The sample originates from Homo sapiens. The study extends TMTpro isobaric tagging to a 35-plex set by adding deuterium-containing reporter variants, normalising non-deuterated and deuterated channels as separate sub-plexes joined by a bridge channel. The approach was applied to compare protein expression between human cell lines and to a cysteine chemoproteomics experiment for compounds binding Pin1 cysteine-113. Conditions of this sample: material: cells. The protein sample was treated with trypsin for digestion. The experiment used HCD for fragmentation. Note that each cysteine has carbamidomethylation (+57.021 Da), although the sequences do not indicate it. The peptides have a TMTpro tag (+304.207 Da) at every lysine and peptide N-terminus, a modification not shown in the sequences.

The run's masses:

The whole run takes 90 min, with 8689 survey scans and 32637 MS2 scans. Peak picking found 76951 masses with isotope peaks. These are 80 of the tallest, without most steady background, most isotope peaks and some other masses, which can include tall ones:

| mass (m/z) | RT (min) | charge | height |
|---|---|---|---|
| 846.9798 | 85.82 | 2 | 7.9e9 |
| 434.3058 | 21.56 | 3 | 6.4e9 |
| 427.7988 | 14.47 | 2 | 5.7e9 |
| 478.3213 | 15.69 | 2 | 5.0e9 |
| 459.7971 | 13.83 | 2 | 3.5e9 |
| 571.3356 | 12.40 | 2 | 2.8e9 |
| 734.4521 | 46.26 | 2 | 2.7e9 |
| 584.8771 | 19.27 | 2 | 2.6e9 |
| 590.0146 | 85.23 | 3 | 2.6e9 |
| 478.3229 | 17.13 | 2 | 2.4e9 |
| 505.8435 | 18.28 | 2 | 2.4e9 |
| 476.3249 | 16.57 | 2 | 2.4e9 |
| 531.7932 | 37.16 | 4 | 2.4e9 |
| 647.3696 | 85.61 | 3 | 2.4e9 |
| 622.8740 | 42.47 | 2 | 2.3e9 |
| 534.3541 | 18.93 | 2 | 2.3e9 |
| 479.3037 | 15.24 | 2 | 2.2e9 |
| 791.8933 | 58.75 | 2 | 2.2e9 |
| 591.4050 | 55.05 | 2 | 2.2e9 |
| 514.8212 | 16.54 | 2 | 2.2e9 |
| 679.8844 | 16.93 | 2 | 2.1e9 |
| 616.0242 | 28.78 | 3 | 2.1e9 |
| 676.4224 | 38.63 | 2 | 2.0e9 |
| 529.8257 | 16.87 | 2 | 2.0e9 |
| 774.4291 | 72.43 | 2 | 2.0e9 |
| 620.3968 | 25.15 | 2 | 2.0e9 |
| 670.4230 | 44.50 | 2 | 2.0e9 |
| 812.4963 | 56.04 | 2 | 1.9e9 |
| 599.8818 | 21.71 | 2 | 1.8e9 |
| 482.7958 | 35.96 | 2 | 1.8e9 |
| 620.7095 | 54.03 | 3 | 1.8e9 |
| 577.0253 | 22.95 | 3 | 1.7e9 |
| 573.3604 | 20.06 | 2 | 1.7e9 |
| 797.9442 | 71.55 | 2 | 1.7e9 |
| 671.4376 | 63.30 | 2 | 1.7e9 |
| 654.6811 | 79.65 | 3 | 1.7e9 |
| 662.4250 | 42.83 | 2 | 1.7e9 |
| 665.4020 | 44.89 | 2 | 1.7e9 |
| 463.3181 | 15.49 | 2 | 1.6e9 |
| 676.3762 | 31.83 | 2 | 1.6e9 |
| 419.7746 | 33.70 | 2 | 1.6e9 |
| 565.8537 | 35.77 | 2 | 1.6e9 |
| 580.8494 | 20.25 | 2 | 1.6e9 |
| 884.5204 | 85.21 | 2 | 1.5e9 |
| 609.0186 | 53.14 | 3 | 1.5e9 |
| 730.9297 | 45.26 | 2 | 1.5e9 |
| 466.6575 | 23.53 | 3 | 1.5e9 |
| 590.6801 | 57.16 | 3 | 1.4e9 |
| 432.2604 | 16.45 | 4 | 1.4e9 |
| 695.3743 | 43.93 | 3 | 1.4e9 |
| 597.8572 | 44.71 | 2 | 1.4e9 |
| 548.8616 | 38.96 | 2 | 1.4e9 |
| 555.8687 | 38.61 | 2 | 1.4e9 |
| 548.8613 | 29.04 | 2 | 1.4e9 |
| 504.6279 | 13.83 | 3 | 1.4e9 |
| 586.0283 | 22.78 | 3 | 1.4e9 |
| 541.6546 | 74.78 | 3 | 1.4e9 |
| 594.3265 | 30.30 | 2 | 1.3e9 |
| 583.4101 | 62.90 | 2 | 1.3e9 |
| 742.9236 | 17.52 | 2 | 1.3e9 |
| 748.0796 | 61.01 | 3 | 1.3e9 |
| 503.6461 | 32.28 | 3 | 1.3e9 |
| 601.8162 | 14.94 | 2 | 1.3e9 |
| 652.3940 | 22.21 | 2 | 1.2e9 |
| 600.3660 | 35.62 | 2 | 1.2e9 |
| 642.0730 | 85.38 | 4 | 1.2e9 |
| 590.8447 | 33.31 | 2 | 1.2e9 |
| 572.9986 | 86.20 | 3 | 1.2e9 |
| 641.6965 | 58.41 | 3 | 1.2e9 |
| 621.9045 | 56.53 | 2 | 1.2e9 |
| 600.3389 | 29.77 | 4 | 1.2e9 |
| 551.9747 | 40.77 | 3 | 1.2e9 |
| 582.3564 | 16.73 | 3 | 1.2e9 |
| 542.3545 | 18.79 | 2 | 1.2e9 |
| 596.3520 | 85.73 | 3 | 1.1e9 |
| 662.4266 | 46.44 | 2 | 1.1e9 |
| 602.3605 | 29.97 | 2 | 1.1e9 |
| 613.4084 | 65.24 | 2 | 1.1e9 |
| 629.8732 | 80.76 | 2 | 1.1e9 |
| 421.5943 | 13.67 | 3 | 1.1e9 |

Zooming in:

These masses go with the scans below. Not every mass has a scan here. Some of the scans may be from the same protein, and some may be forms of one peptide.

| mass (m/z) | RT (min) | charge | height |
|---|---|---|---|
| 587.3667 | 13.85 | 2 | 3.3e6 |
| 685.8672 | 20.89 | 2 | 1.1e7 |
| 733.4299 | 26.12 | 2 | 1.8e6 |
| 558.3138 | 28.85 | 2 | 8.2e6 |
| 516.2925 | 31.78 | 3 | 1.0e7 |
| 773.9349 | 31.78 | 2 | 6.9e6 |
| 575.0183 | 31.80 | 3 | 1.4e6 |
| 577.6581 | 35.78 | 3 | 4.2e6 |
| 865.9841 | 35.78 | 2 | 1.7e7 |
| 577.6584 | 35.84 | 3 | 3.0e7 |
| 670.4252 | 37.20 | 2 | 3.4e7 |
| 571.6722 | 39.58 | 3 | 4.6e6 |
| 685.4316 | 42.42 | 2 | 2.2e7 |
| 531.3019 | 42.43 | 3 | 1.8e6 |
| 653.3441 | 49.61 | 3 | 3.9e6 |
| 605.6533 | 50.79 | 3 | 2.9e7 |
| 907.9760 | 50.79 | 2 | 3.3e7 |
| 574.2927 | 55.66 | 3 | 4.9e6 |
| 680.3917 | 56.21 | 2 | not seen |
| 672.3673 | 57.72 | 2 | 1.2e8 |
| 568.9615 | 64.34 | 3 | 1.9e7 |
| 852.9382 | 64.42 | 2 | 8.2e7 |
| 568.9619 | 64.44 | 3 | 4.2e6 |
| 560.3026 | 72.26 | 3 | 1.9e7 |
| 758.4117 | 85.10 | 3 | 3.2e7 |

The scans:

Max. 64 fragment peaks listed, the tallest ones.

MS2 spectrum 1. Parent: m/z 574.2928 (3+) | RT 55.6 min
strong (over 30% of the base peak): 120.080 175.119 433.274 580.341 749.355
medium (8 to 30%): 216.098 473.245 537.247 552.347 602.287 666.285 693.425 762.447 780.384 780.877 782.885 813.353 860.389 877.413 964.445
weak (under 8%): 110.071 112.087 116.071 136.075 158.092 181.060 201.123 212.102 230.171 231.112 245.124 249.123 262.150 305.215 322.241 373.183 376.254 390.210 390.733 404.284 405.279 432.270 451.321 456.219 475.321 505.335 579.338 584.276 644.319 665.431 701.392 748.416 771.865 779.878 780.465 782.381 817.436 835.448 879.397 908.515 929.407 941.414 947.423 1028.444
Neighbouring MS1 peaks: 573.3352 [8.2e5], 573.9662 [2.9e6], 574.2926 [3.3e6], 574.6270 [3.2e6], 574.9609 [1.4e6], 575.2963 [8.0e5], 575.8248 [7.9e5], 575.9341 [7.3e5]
Interpretation: QFLSQFEM[Oxidation]QSR [secure]
From: Cleavage and polyadenylation specificity factor subunit 6 (CPSF6, Q16630)
Peak labels:
112.087  R-NH3 immonium
120.080  F immonium
158.092  y1-NH3
175.119  y1
201.123  int(LS)
216.098  int(SQ)
245.124  y2-NH3
262.150  y2
305.215  intact tag
373.183  y3-NH3
390.210  y3
405.279  a1
433.274  b1
473.245  y4-CH4SO
537.247  y4
552.347  a2
580.341  b2
602.287  y5-CH4SO
665.431  a3
666.285  y5
693.425  b3
749.355  y6-CH4SO
762.447  b4-H2O
780.465  b4
813.353  y6
877.413  y7-CH4SO
908.515  b5
941.414  y7
964.445  y8-CH4SO
1028.444  y8

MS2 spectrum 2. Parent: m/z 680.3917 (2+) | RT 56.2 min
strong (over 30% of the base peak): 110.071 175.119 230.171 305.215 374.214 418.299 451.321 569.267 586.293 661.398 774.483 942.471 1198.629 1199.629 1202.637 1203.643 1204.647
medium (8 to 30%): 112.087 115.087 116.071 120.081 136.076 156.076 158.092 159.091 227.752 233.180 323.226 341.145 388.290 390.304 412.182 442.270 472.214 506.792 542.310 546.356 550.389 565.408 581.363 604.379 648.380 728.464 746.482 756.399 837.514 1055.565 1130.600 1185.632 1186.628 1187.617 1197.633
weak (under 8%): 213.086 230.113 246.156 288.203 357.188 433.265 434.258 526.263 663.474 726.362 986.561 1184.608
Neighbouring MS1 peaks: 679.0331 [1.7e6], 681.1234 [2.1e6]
Interpretation: LWGIPDQAR [secure]
From: Cap-specific mRNA (nucleoside-2'-O-)-methyltransferase 1 (CMTR1, Q8N1G2)
Peak labels:
112.087  R-NH3 immonium
158.092  y1-NH3
159.091  W immonium
175.119  y1
246.156  y2
305.215  intact tag
341.145  int(PDQ)
357.188  y3-NH3
374.214  y3
390.304  a1
412.182  int(PDQA)
418.299  b1
472.214  y4-NH3
569.267  y5-NH3
586.293  y5
604.379  b2
661.398  b3
746.482  a4
756.399  y7
774.483  b4
942.471  y8
986.561  b6

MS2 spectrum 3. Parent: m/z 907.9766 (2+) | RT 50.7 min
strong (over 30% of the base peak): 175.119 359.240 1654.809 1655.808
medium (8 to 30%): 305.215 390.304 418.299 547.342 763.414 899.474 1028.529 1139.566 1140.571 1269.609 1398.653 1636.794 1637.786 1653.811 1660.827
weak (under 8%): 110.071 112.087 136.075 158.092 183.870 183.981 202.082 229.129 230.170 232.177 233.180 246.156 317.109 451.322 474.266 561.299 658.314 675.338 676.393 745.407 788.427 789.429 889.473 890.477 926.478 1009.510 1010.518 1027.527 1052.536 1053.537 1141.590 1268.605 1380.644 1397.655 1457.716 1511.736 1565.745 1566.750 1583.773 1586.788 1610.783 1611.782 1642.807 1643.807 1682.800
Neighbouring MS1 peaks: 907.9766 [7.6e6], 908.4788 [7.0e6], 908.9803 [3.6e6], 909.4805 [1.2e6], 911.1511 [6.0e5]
Interpretation: LEESYTLNSDLAR [secure]
From: Leukocyte elastase inhibitor (SERPINB1, P30740)
Peak labels:
112.087  R-NH3 immonium
136.075  Y immonium
158.092  y1-NH3
175.119  y1
229.129  y2-NH3
246.156  y2
305.215  intact tag
317.109  int(NSD)
359.240  y3
390.304  a1
418.299  b1
474.266  y4
547.342  b2
561.299  y5
658.314  y6-NH3
675.338  y6
745.407  b4-H2O
763.414  b4
788.427  y7
889.473  y8
890.477  y8 M+1
926.478  b5
1009.510  b6-H2O
1027.527  b6
1028.529  b6 M+1
1052.536  y9
1053.537  y9 M+1
1139.566  y10
1268.605  y11
1397.655  y12

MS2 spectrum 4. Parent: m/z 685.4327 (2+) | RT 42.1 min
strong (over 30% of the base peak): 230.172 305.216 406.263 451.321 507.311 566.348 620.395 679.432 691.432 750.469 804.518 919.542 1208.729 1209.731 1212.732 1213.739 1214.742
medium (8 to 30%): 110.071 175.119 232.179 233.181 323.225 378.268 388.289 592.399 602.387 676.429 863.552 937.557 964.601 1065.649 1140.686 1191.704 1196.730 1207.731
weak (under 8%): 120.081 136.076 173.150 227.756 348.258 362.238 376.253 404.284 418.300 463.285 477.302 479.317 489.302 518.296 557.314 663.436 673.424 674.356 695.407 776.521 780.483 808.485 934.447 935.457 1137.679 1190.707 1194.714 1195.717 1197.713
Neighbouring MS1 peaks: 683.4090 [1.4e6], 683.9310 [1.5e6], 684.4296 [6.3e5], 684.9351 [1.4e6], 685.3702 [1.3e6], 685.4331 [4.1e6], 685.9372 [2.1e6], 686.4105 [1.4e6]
Interpretation: TTLALDK [secure]
From: BRD4-interacting chromatin-remodeling complex-associated protein (BICRA, Q9NZM4)
Peak labels:
305.216  intact tag
378.268  a1
406.263  b1
451.321  y1
479.317  a2
489.302  b2-H2O
507.311  b2
566.348  y2
592.399  a3
602.387  b3-H2O
620.395  b3
663.436  a4
673.424  b4-H2O
676.429  parent-H2O^2
679.432  y3
691.432  b4
750.469  y4
776.521  a5
804.518  b5
863.552  y5
919.542  b6
964.601  y6

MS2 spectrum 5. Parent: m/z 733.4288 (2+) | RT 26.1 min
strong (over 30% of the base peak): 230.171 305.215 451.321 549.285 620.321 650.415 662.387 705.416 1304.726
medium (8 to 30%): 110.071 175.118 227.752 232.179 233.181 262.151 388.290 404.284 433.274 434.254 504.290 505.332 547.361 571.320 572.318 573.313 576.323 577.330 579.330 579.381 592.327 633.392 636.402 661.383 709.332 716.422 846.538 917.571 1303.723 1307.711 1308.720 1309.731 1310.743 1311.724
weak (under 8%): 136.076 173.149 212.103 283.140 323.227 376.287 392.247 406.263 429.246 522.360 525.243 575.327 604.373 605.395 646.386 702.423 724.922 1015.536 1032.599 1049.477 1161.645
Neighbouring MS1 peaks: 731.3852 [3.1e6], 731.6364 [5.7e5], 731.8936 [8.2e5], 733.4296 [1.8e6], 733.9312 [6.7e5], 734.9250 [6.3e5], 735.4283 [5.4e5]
Interpretation: EDALPGQK [secure]
From: Basigin (BSG, P35613)
Peak labels:
283.140  int(PGQ)
305.215  intact tag
406.263  a1
434.254  b1
451.321  y1
549.285  b2
579.381  y2
592.327  a3
620.321  b3
636.402  y3
716.422  y4-NH3
724.922  parent-NH3^2
846.538  y5
917.571  y6
1015.536  b7
1032.599  y7

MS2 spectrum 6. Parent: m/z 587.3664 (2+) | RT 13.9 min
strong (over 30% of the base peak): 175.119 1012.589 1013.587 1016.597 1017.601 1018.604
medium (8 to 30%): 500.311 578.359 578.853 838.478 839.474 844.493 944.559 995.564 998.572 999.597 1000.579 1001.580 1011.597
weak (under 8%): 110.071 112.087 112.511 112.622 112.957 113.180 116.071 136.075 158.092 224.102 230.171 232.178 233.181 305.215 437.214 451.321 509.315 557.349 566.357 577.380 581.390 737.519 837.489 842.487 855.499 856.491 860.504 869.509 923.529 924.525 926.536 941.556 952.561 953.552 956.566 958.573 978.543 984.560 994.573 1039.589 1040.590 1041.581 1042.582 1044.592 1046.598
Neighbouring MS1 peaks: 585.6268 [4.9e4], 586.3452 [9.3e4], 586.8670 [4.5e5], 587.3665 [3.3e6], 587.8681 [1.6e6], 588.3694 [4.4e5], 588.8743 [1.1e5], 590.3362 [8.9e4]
Interpretation: not identified

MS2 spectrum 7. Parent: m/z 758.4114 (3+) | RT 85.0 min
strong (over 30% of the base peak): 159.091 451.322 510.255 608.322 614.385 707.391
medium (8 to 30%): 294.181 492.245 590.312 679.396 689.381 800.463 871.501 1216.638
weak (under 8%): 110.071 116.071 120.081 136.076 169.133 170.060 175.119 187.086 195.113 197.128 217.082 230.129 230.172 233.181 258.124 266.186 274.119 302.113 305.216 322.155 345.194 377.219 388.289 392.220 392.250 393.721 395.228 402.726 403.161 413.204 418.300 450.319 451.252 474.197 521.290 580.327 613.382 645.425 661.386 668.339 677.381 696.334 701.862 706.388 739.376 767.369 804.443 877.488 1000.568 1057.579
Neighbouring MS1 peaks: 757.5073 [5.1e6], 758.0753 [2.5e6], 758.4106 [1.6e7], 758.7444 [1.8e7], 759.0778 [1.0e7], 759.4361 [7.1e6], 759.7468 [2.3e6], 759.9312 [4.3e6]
Interpretation: SESVPPVTDWAWYK [secure]
From: Basigin (BSG, P35613)
Peak labels:
136.076  Y immonium
159.091  W immonium
169.133  int(VP-CO)
195.113  int(PP)
197.128  int(VP)
217.082  int(ES)
230.129  int(WA-CO)
258.124  int(WA)
274.119  int(DW-CO)
294.181  int(VPP)
302.113  int(DW)
305.216  intact tag
392.220  y3-NH3^2
392.250  b1
395.228  int(PPVT)
403.161  int(TDW)
413.204  int(ESVP)
451.322  y1
474.197  int(TDWA)
510.255  int(PPVTD)
521.290  b2
580.327  a3
590.312  b3-H2O
608.322  b3
614.385  y2
679.396  a4
689.381  b4-H2O
696.334  int(PPVTDW)
707.391  b4
800.463  y3
804.443  b5
871.501  y4
1000.568  b7
1057.579  y5
1216.638  b9

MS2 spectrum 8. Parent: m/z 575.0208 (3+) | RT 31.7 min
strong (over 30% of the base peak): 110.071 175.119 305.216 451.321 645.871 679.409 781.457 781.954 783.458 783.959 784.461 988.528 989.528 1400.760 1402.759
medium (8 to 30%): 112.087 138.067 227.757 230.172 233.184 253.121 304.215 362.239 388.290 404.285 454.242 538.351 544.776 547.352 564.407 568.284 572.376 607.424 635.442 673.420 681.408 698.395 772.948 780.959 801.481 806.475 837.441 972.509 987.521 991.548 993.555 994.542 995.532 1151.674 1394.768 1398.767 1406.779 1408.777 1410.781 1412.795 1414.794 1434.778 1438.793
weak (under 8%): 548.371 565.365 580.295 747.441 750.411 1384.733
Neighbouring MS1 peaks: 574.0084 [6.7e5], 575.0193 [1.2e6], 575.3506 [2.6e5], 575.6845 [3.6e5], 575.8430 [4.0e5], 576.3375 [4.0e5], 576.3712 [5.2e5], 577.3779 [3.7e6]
Interpretation: GPLTQVTDRK [probable]
From: Bifunctional polynucleotide phosphatase/kinase (PNKP, Q96T60)
Peak labels:
112.087  R-NH3 immonium
304.215  y2^2
305.216  intact tag
362.239  b1
451.321  y1
572.376  b3
607.424  y2
673.420  b4
681.408  y9^2
784.461  b5-NH3
801.481  b5
806.475  y4-NH3
1151.674  y7

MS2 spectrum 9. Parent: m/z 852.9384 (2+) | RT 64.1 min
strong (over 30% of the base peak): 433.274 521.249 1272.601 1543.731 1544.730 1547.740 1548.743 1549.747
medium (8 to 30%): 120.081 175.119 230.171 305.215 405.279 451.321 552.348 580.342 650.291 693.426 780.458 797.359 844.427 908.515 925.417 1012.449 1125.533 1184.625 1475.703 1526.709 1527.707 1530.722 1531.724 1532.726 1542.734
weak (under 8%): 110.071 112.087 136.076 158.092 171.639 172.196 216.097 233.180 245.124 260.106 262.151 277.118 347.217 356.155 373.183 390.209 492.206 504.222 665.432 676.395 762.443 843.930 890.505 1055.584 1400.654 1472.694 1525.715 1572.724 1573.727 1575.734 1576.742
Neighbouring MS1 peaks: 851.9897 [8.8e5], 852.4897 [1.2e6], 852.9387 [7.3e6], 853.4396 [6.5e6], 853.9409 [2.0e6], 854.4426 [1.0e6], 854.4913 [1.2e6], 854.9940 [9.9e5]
Relative to scan 1, the neutral mass is about 15.99 Da lighter. Recurring here: scan 1's b1, b2, b3, b4, b5, y1, y2 and y3. Shifted by that mass: that scan's y4 to 521.249, y5 to 650.291, y6 to 797.359, y7 to 925.417, y8 to 1012.449.
Interpretation: QFLSQFEMQSR [secure]
From: Cleavage and polyadenylation specificity factor subunit 6 (CPSF6, Q16630)
Peak labels:
112.087  R-NH3 immonium
120.081  F immonium
158.092  y1-NH3
175.119  y1
245.124  y2-NH3
262.151  y2
305.215  intact tag
373.183  y3-NH3
390.209  y3
405.279  a1
433.274  b1
492.206  int(SQFE)
504.222  y4-NH3
521.249  y4
552.348  a2
580.342  b2
650.291  y5
665.432  a3
676.395  b3-NH3
693.426  b3
762.443  b4-H2O
780.458  b4
797.359  y6
843.930  parent-H2O^2
844.427  parent-NH3^2
890.505  b5-H2O
908.515  b5
925.417  y7
1012.449  y8
1055.584  b6
1125.533  y9
1184.625  b7
1272.601  y10

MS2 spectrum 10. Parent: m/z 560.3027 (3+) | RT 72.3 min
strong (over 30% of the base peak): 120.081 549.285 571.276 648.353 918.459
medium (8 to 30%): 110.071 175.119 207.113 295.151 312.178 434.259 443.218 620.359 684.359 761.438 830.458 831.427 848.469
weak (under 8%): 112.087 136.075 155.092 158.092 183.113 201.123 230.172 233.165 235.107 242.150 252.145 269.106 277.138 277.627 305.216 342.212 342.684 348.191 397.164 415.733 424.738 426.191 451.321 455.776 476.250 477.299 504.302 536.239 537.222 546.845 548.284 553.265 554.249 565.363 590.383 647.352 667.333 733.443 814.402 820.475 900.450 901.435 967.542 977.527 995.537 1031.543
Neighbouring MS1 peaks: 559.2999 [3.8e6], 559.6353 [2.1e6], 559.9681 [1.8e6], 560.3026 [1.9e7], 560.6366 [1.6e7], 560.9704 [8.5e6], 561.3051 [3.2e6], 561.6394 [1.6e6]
Interpretation: EDVLSFIQMHR [secure]
From: Cap-specific mRNA (nucleoside-2'-O-)-methyltransferase 1 (CMTR1, Q8N1G2)
Peak labels:
110.071  H immonium
112.087  R-NH3 immonium
120.081  F immonium
158.092  y1-NH3
175.119  y1
183.113  int(LS-H2O)
201.123  int(LS)
207.113  int(SF-CO)
235.107  int(SF)
242.150  int(IQ)
269.106  int(MH)
277.627  y4-NH3^2
295.151  y2-NH3
305.216  intact tag
312.178  y2
342.684  y5^2
348.191  int(LSF)
397.164  int(QMH)
426.191  y3-NH3
434.259  b1
443.218  y3
476.250  int(SFIQ)
549.285  b2
553.265  y4-H2O
554.249  y4-NH3
571.276  y4
620.359  a3
648.353  b3
667.333  y5-NH3
684.359  y5
733.443  a4
761.438  b4
814.402  y6-NH3
820.475  a5
830.458  b5-H2O
831.427  y6
848.469  b5
900.450  y7-H2O
901.435  y7-NH3
918.459  y7
967.542  a6
977.527  b6-H2O
995.537  b6
1031.543  y8

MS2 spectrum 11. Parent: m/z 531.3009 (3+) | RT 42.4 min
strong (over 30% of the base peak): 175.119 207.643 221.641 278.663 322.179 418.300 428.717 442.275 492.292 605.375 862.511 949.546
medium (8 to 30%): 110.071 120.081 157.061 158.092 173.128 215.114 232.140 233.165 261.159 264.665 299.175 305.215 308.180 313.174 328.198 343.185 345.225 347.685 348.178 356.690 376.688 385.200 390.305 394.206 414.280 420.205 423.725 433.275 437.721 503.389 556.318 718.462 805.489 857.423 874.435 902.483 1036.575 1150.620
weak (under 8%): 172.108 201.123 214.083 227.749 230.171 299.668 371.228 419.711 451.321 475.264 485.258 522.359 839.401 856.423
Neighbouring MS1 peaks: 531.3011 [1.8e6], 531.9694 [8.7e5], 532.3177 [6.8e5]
Interpretation: HNSSGSILFLGR [secure]
From: Leukocyte elastase inhibitor (SERPINB1, P30740)
Peak labels:
110.071  H immonium
120.081  F immonium
158.092  y1-NH3
173.128  int(SI-CO)
175.119  y1
201.123  int(SI)
215.114  y2-NH3
221.641  b1^2
232.140  y2
233.165  int(LF-CO)
261.159  int(LF)
278.663  b2^2
305.215  intact tag
313.174  b3-H2O^2
322.179  b3^2
328.198  y3-NH3
345.225  y3
356.690  b4-H2O^2
371.228  int(GSIL)
385.200  b5-H2O^2
394.206  b5^2
414.280  a1
428.717  b6-H2O^2
437.721  b6^2
442.275  b1
475.264  y4-NH3
485.258  b7-H2O^2
492.292  y4
556.318  b2
605.375  y5
718.462  y6
805.489  y7
856.423  b6-H2O
857.423  b6-NH3
862.511  y8
874.435  b6
949.546  y9
1036.575  y10
1150.620  y11

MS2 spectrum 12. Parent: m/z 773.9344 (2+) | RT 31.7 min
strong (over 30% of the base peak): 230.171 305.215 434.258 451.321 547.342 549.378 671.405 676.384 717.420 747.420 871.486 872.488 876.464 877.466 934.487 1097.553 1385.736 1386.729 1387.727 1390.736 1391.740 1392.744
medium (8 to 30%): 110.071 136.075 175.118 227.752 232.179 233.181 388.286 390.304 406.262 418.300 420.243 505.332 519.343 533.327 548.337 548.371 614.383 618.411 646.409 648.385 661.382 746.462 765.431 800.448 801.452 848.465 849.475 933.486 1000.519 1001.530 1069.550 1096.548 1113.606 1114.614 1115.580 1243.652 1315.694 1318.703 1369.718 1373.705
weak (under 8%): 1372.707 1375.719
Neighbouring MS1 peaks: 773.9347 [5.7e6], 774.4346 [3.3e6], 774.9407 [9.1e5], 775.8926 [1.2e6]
Interpretation: ELEAEGYK [secure]
From: Bifunctional polynucleotide phosphatase/kinase (PNKP, Q96T60)
Peak labels:
136.075  Y immonium
305.215  intact tag
406.262  a1
434.258  b1
451.321  y1
519.343  a2
547.342  b2
614.383  y2
648.385  a3
671.405  y3
676.384  b3
747.420  b4
800.448  y4
848.465  a5
871.486  y5
876.464  b5
933.486  b6
1000.519  y6
1096.548  b7
1113.606  y7

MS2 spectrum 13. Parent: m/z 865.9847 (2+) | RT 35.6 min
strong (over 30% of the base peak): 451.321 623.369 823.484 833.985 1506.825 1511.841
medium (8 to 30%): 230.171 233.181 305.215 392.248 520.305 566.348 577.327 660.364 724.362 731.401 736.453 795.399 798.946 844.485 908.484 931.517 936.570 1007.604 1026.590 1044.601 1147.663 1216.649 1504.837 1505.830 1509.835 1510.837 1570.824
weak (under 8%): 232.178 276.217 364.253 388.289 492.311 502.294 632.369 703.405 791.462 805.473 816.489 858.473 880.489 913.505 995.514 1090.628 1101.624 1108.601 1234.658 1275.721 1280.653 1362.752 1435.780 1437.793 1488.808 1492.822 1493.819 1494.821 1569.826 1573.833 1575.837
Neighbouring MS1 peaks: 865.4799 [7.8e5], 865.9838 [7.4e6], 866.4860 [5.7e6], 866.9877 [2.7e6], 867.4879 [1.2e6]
Interpretation: SQGM[Oxidation]ALSLGDK [secure]
From: Coatomer subunit beta (COPB1, P53618)
Peak labels:
305.215  intact tag
364.253  a1
392.248  b1
451.321  y1
492.311  a2
502.294  b2-H2O
520.305  b2
566.348  y2
577.327  b3
623.369  y3
660.364  b4-CH4SO
724.362  b4
731.401  b5-CH4SO
736.453  y4
795.399  b5
805.473  y5-H2O
823.484  y5
833.985  parent-CH4SO^2
844.485  b6-CH4SO
880.489  a6
908.484  b6
931.517  b7-CH4SO
936.570  y6
995.514  b7
1007.604  y7
1044.601  b8-CH4SO
1101.624  b9-CH4SO
1108.601  b8
1147.663  y9-CH4SO
1216.649  b10-CH4SO
1275.721  y10-CH4SO
1280.653  b10

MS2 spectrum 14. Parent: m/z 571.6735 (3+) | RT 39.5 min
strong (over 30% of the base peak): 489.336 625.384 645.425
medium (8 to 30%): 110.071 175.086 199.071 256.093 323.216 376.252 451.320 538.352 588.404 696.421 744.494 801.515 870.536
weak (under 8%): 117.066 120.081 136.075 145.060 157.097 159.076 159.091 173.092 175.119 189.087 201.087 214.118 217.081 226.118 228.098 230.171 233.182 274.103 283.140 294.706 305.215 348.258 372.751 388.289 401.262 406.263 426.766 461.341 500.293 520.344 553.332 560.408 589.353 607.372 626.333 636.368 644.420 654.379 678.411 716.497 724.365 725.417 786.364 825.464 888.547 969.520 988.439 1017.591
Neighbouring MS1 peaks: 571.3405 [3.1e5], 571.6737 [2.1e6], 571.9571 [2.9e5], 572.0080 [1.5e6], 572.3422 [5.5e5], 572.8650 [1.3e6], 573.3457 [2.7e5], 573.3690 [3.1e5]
Interpretation: ALVGVGSEASSK [secure]
From: Cleavage and polyadenylation specificity factor subunit 6 (CPSF6, Q16630)
Peak labels:
117.066  int(GS-CO)
145.060  int(GS)
157.097  int(VG)
159.076  int(AS)
173.092  int(EA-CO)
189.087  int(SE-CO)
199.071  int(SE-H2O)
201.087  int(EA)
214.118  int(GVG)
217.081  int(SE)
256.093  int(GSE-H2O)
274.103  int(GSE)
305.215  intact tag
348.258  a1
376.252  b1
451.320  y1
461.341  a2
489.336  b2
520.344  y2-H2O
538.352  y2
560.408  a3
588.404  b3
607.372  y3-H2O
625.384  y3
645.425  b4
678.411  y4-H2O
696.421  y4
716.497  a5
744.494  b5
801.515  b6
825.464  y5
870.536  b7-H2O
888.547  b7
969.520  y7
1017.591  b8

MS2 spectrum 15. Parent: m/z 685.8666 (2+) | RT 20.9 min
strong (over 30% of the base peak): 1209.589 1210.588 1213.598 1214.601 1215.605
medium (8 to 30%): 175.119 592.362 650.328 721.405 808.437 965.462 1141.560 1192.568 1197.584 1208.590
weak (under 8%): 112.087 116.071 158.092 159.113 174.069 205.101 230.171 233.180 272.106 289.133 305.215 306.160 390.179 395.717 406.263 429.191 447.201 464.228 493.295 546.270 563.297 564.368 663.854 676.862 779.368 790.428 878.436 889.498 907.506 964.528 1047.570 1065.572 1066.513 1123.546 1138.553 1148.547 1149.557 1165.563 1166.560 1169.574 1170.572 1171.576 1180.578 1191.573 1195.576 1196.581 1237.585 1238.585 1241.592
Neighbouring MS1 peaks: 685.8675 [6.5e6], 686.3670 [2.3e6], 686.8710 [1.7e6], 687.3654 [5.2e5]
Interpretation: TSVESVGTMR [secure]
From: Serine/threonine-protein kinase 3 (STK3, Q13188)
Peak labels:
112.087  R-NH3 immonium
158.092  y1-NH3
175.119  y1
289.133  y2-NH3
305.215  intact tag
306.160  y2
390.179  y3-NH3
406.263  b1
447.201  y4-NH3
464.228  y4
493.295  b2
546.270  y5-NH3
563.297  y5
564.368  a3
592.362  b3
650.328  y6
676.862  parent-H2O^2
721.405  b4
779.368  y7
790.428  b5-H2O
808.437  b5
878.436  y8
889.498  b6-H2O
907.506  b6
964.528  b7
1047.570  b8-H2O
1065.572  b8

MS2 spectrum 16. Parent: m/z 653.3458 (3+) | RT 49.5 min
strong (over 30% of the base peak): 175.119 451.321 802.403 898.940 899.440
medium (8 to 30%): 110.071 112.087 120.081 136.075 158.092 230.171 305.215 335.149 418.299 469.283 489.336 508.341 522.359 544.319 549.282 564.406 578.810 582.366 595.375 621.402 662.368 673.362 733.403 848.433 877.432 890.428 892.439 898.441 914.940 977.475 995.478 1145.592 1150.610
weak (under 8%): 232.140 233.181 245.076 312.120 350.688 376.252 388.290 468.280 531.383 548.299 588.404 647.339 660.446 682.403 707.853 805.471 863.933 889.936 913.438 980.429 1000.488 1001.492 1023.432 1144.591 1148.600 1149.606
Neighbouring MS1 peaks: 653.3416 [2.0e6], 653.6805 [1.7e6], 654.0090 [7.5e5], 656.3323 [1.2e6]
Interpretation: none found
A peptide near this m/z would explain some peaks: DELADEIANSSGK [z=3] - y1 451.321, y2 508.341, b2 549.282, y3 595.375, b3 662.368, y4 682.403, b4 733.403, b5 848.433, b6 977.475

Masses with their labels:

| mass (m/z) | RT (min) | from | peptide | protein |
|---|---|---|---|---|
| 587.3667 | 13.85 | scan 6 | unknown | - |
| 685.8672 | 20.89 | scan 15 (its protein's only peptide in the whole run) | TSVESVGTMR | STK3 (rests on one peptide) |
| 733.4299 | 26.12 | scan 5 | EDALPGQK | BSG |
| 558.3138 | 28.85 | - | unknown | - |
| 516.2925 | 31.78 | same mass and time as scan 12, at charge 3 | ELEAEGYK | PNKP |
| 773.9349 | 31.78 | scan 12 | ELEAEGYK | PNKP |
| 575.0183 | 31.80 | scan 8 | GPLTQVTDRK | PNKP |
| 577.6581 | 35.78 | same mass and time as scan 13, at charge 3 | SQGM[Oxidation]ALSLGDK | COPB1 |
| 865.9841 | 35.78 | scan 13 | SQGM[Oxidation]ALSLGDK | COPB1 |
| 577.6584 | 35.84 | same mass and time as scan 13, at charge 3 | SQGM[Oxidation]ALSLGDK | COPB1 |
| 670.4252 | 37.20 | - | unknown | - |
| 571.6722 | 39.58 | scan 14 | ALVGVGSEASSK | CPSF6 |
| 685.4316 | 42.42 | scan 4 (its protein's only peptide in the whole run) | TTLALDK | BICRA (rests on one peptide) |
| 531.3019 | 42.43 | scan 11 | HNSSGSILFLGR | SERPINB1 |
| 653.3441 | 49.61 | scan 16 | unknown | - |
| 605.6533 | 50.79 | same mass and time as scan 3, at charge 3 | LEESYTLNSDLAR | SERPINB1 |
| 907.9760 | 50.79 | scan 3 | LEESYTLNSDLAR | SERPINB1 |
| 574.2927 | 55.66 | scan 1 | QFLSQFEM[Oxidation]QSR | CPSF6 |
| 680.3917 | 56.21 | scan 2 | LWGIPDQAR | CMTR1 |
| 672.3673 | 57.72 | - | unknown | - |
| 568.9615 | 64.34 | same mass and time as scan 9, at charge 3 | QFLSQFEMQSR | CPSF6 |
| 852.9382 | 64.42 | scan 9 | QFLSQFEMQSR | CPSF6 |
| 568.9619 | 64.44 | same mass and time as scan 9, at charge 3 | QFLSQFEMQSR | CPSF6 |
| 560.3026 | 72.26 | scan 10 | EDVLSFIQMHR | CMTR1 |
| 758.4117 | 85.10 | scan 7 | SESVPPVTDWAWYK | BSG |

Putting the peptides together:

- Scans 1, 9 and 14: 2 peptides of Cleavage and polyadenylation specificity factor subunit 6 (CPSF6, Q16630). These scans cover residues 127-138 and 162-172 of its 551 residues.
- Scans 2 and 10: 2 peptides of Cap-specific mRNA (nucleoside-2'-O-)-methyltransferase 1 (CMTR1, Q8N1G2). These scans cover residues 538-546 and 824-834 of its 835 residues.
- Scans 3 and 11: 2 peptides of Leukocyte elastase inhibitor (SERPINB1, P30740). These scans cover residues 278-290 and 364-375 of its 379 residues.
- Scans 5 and 7: 2 peptides of Basigin (BSG, P35613). These scans cover residues 180-187 and 244-257 of its 385 residues.
- Scans 8 and 12: 2 peptides of Bifunctional polynucleotide phosphatase/kinase (PNKP, Q96T60). These scans cover residues 36-45 and 205-212 of its 521 residues.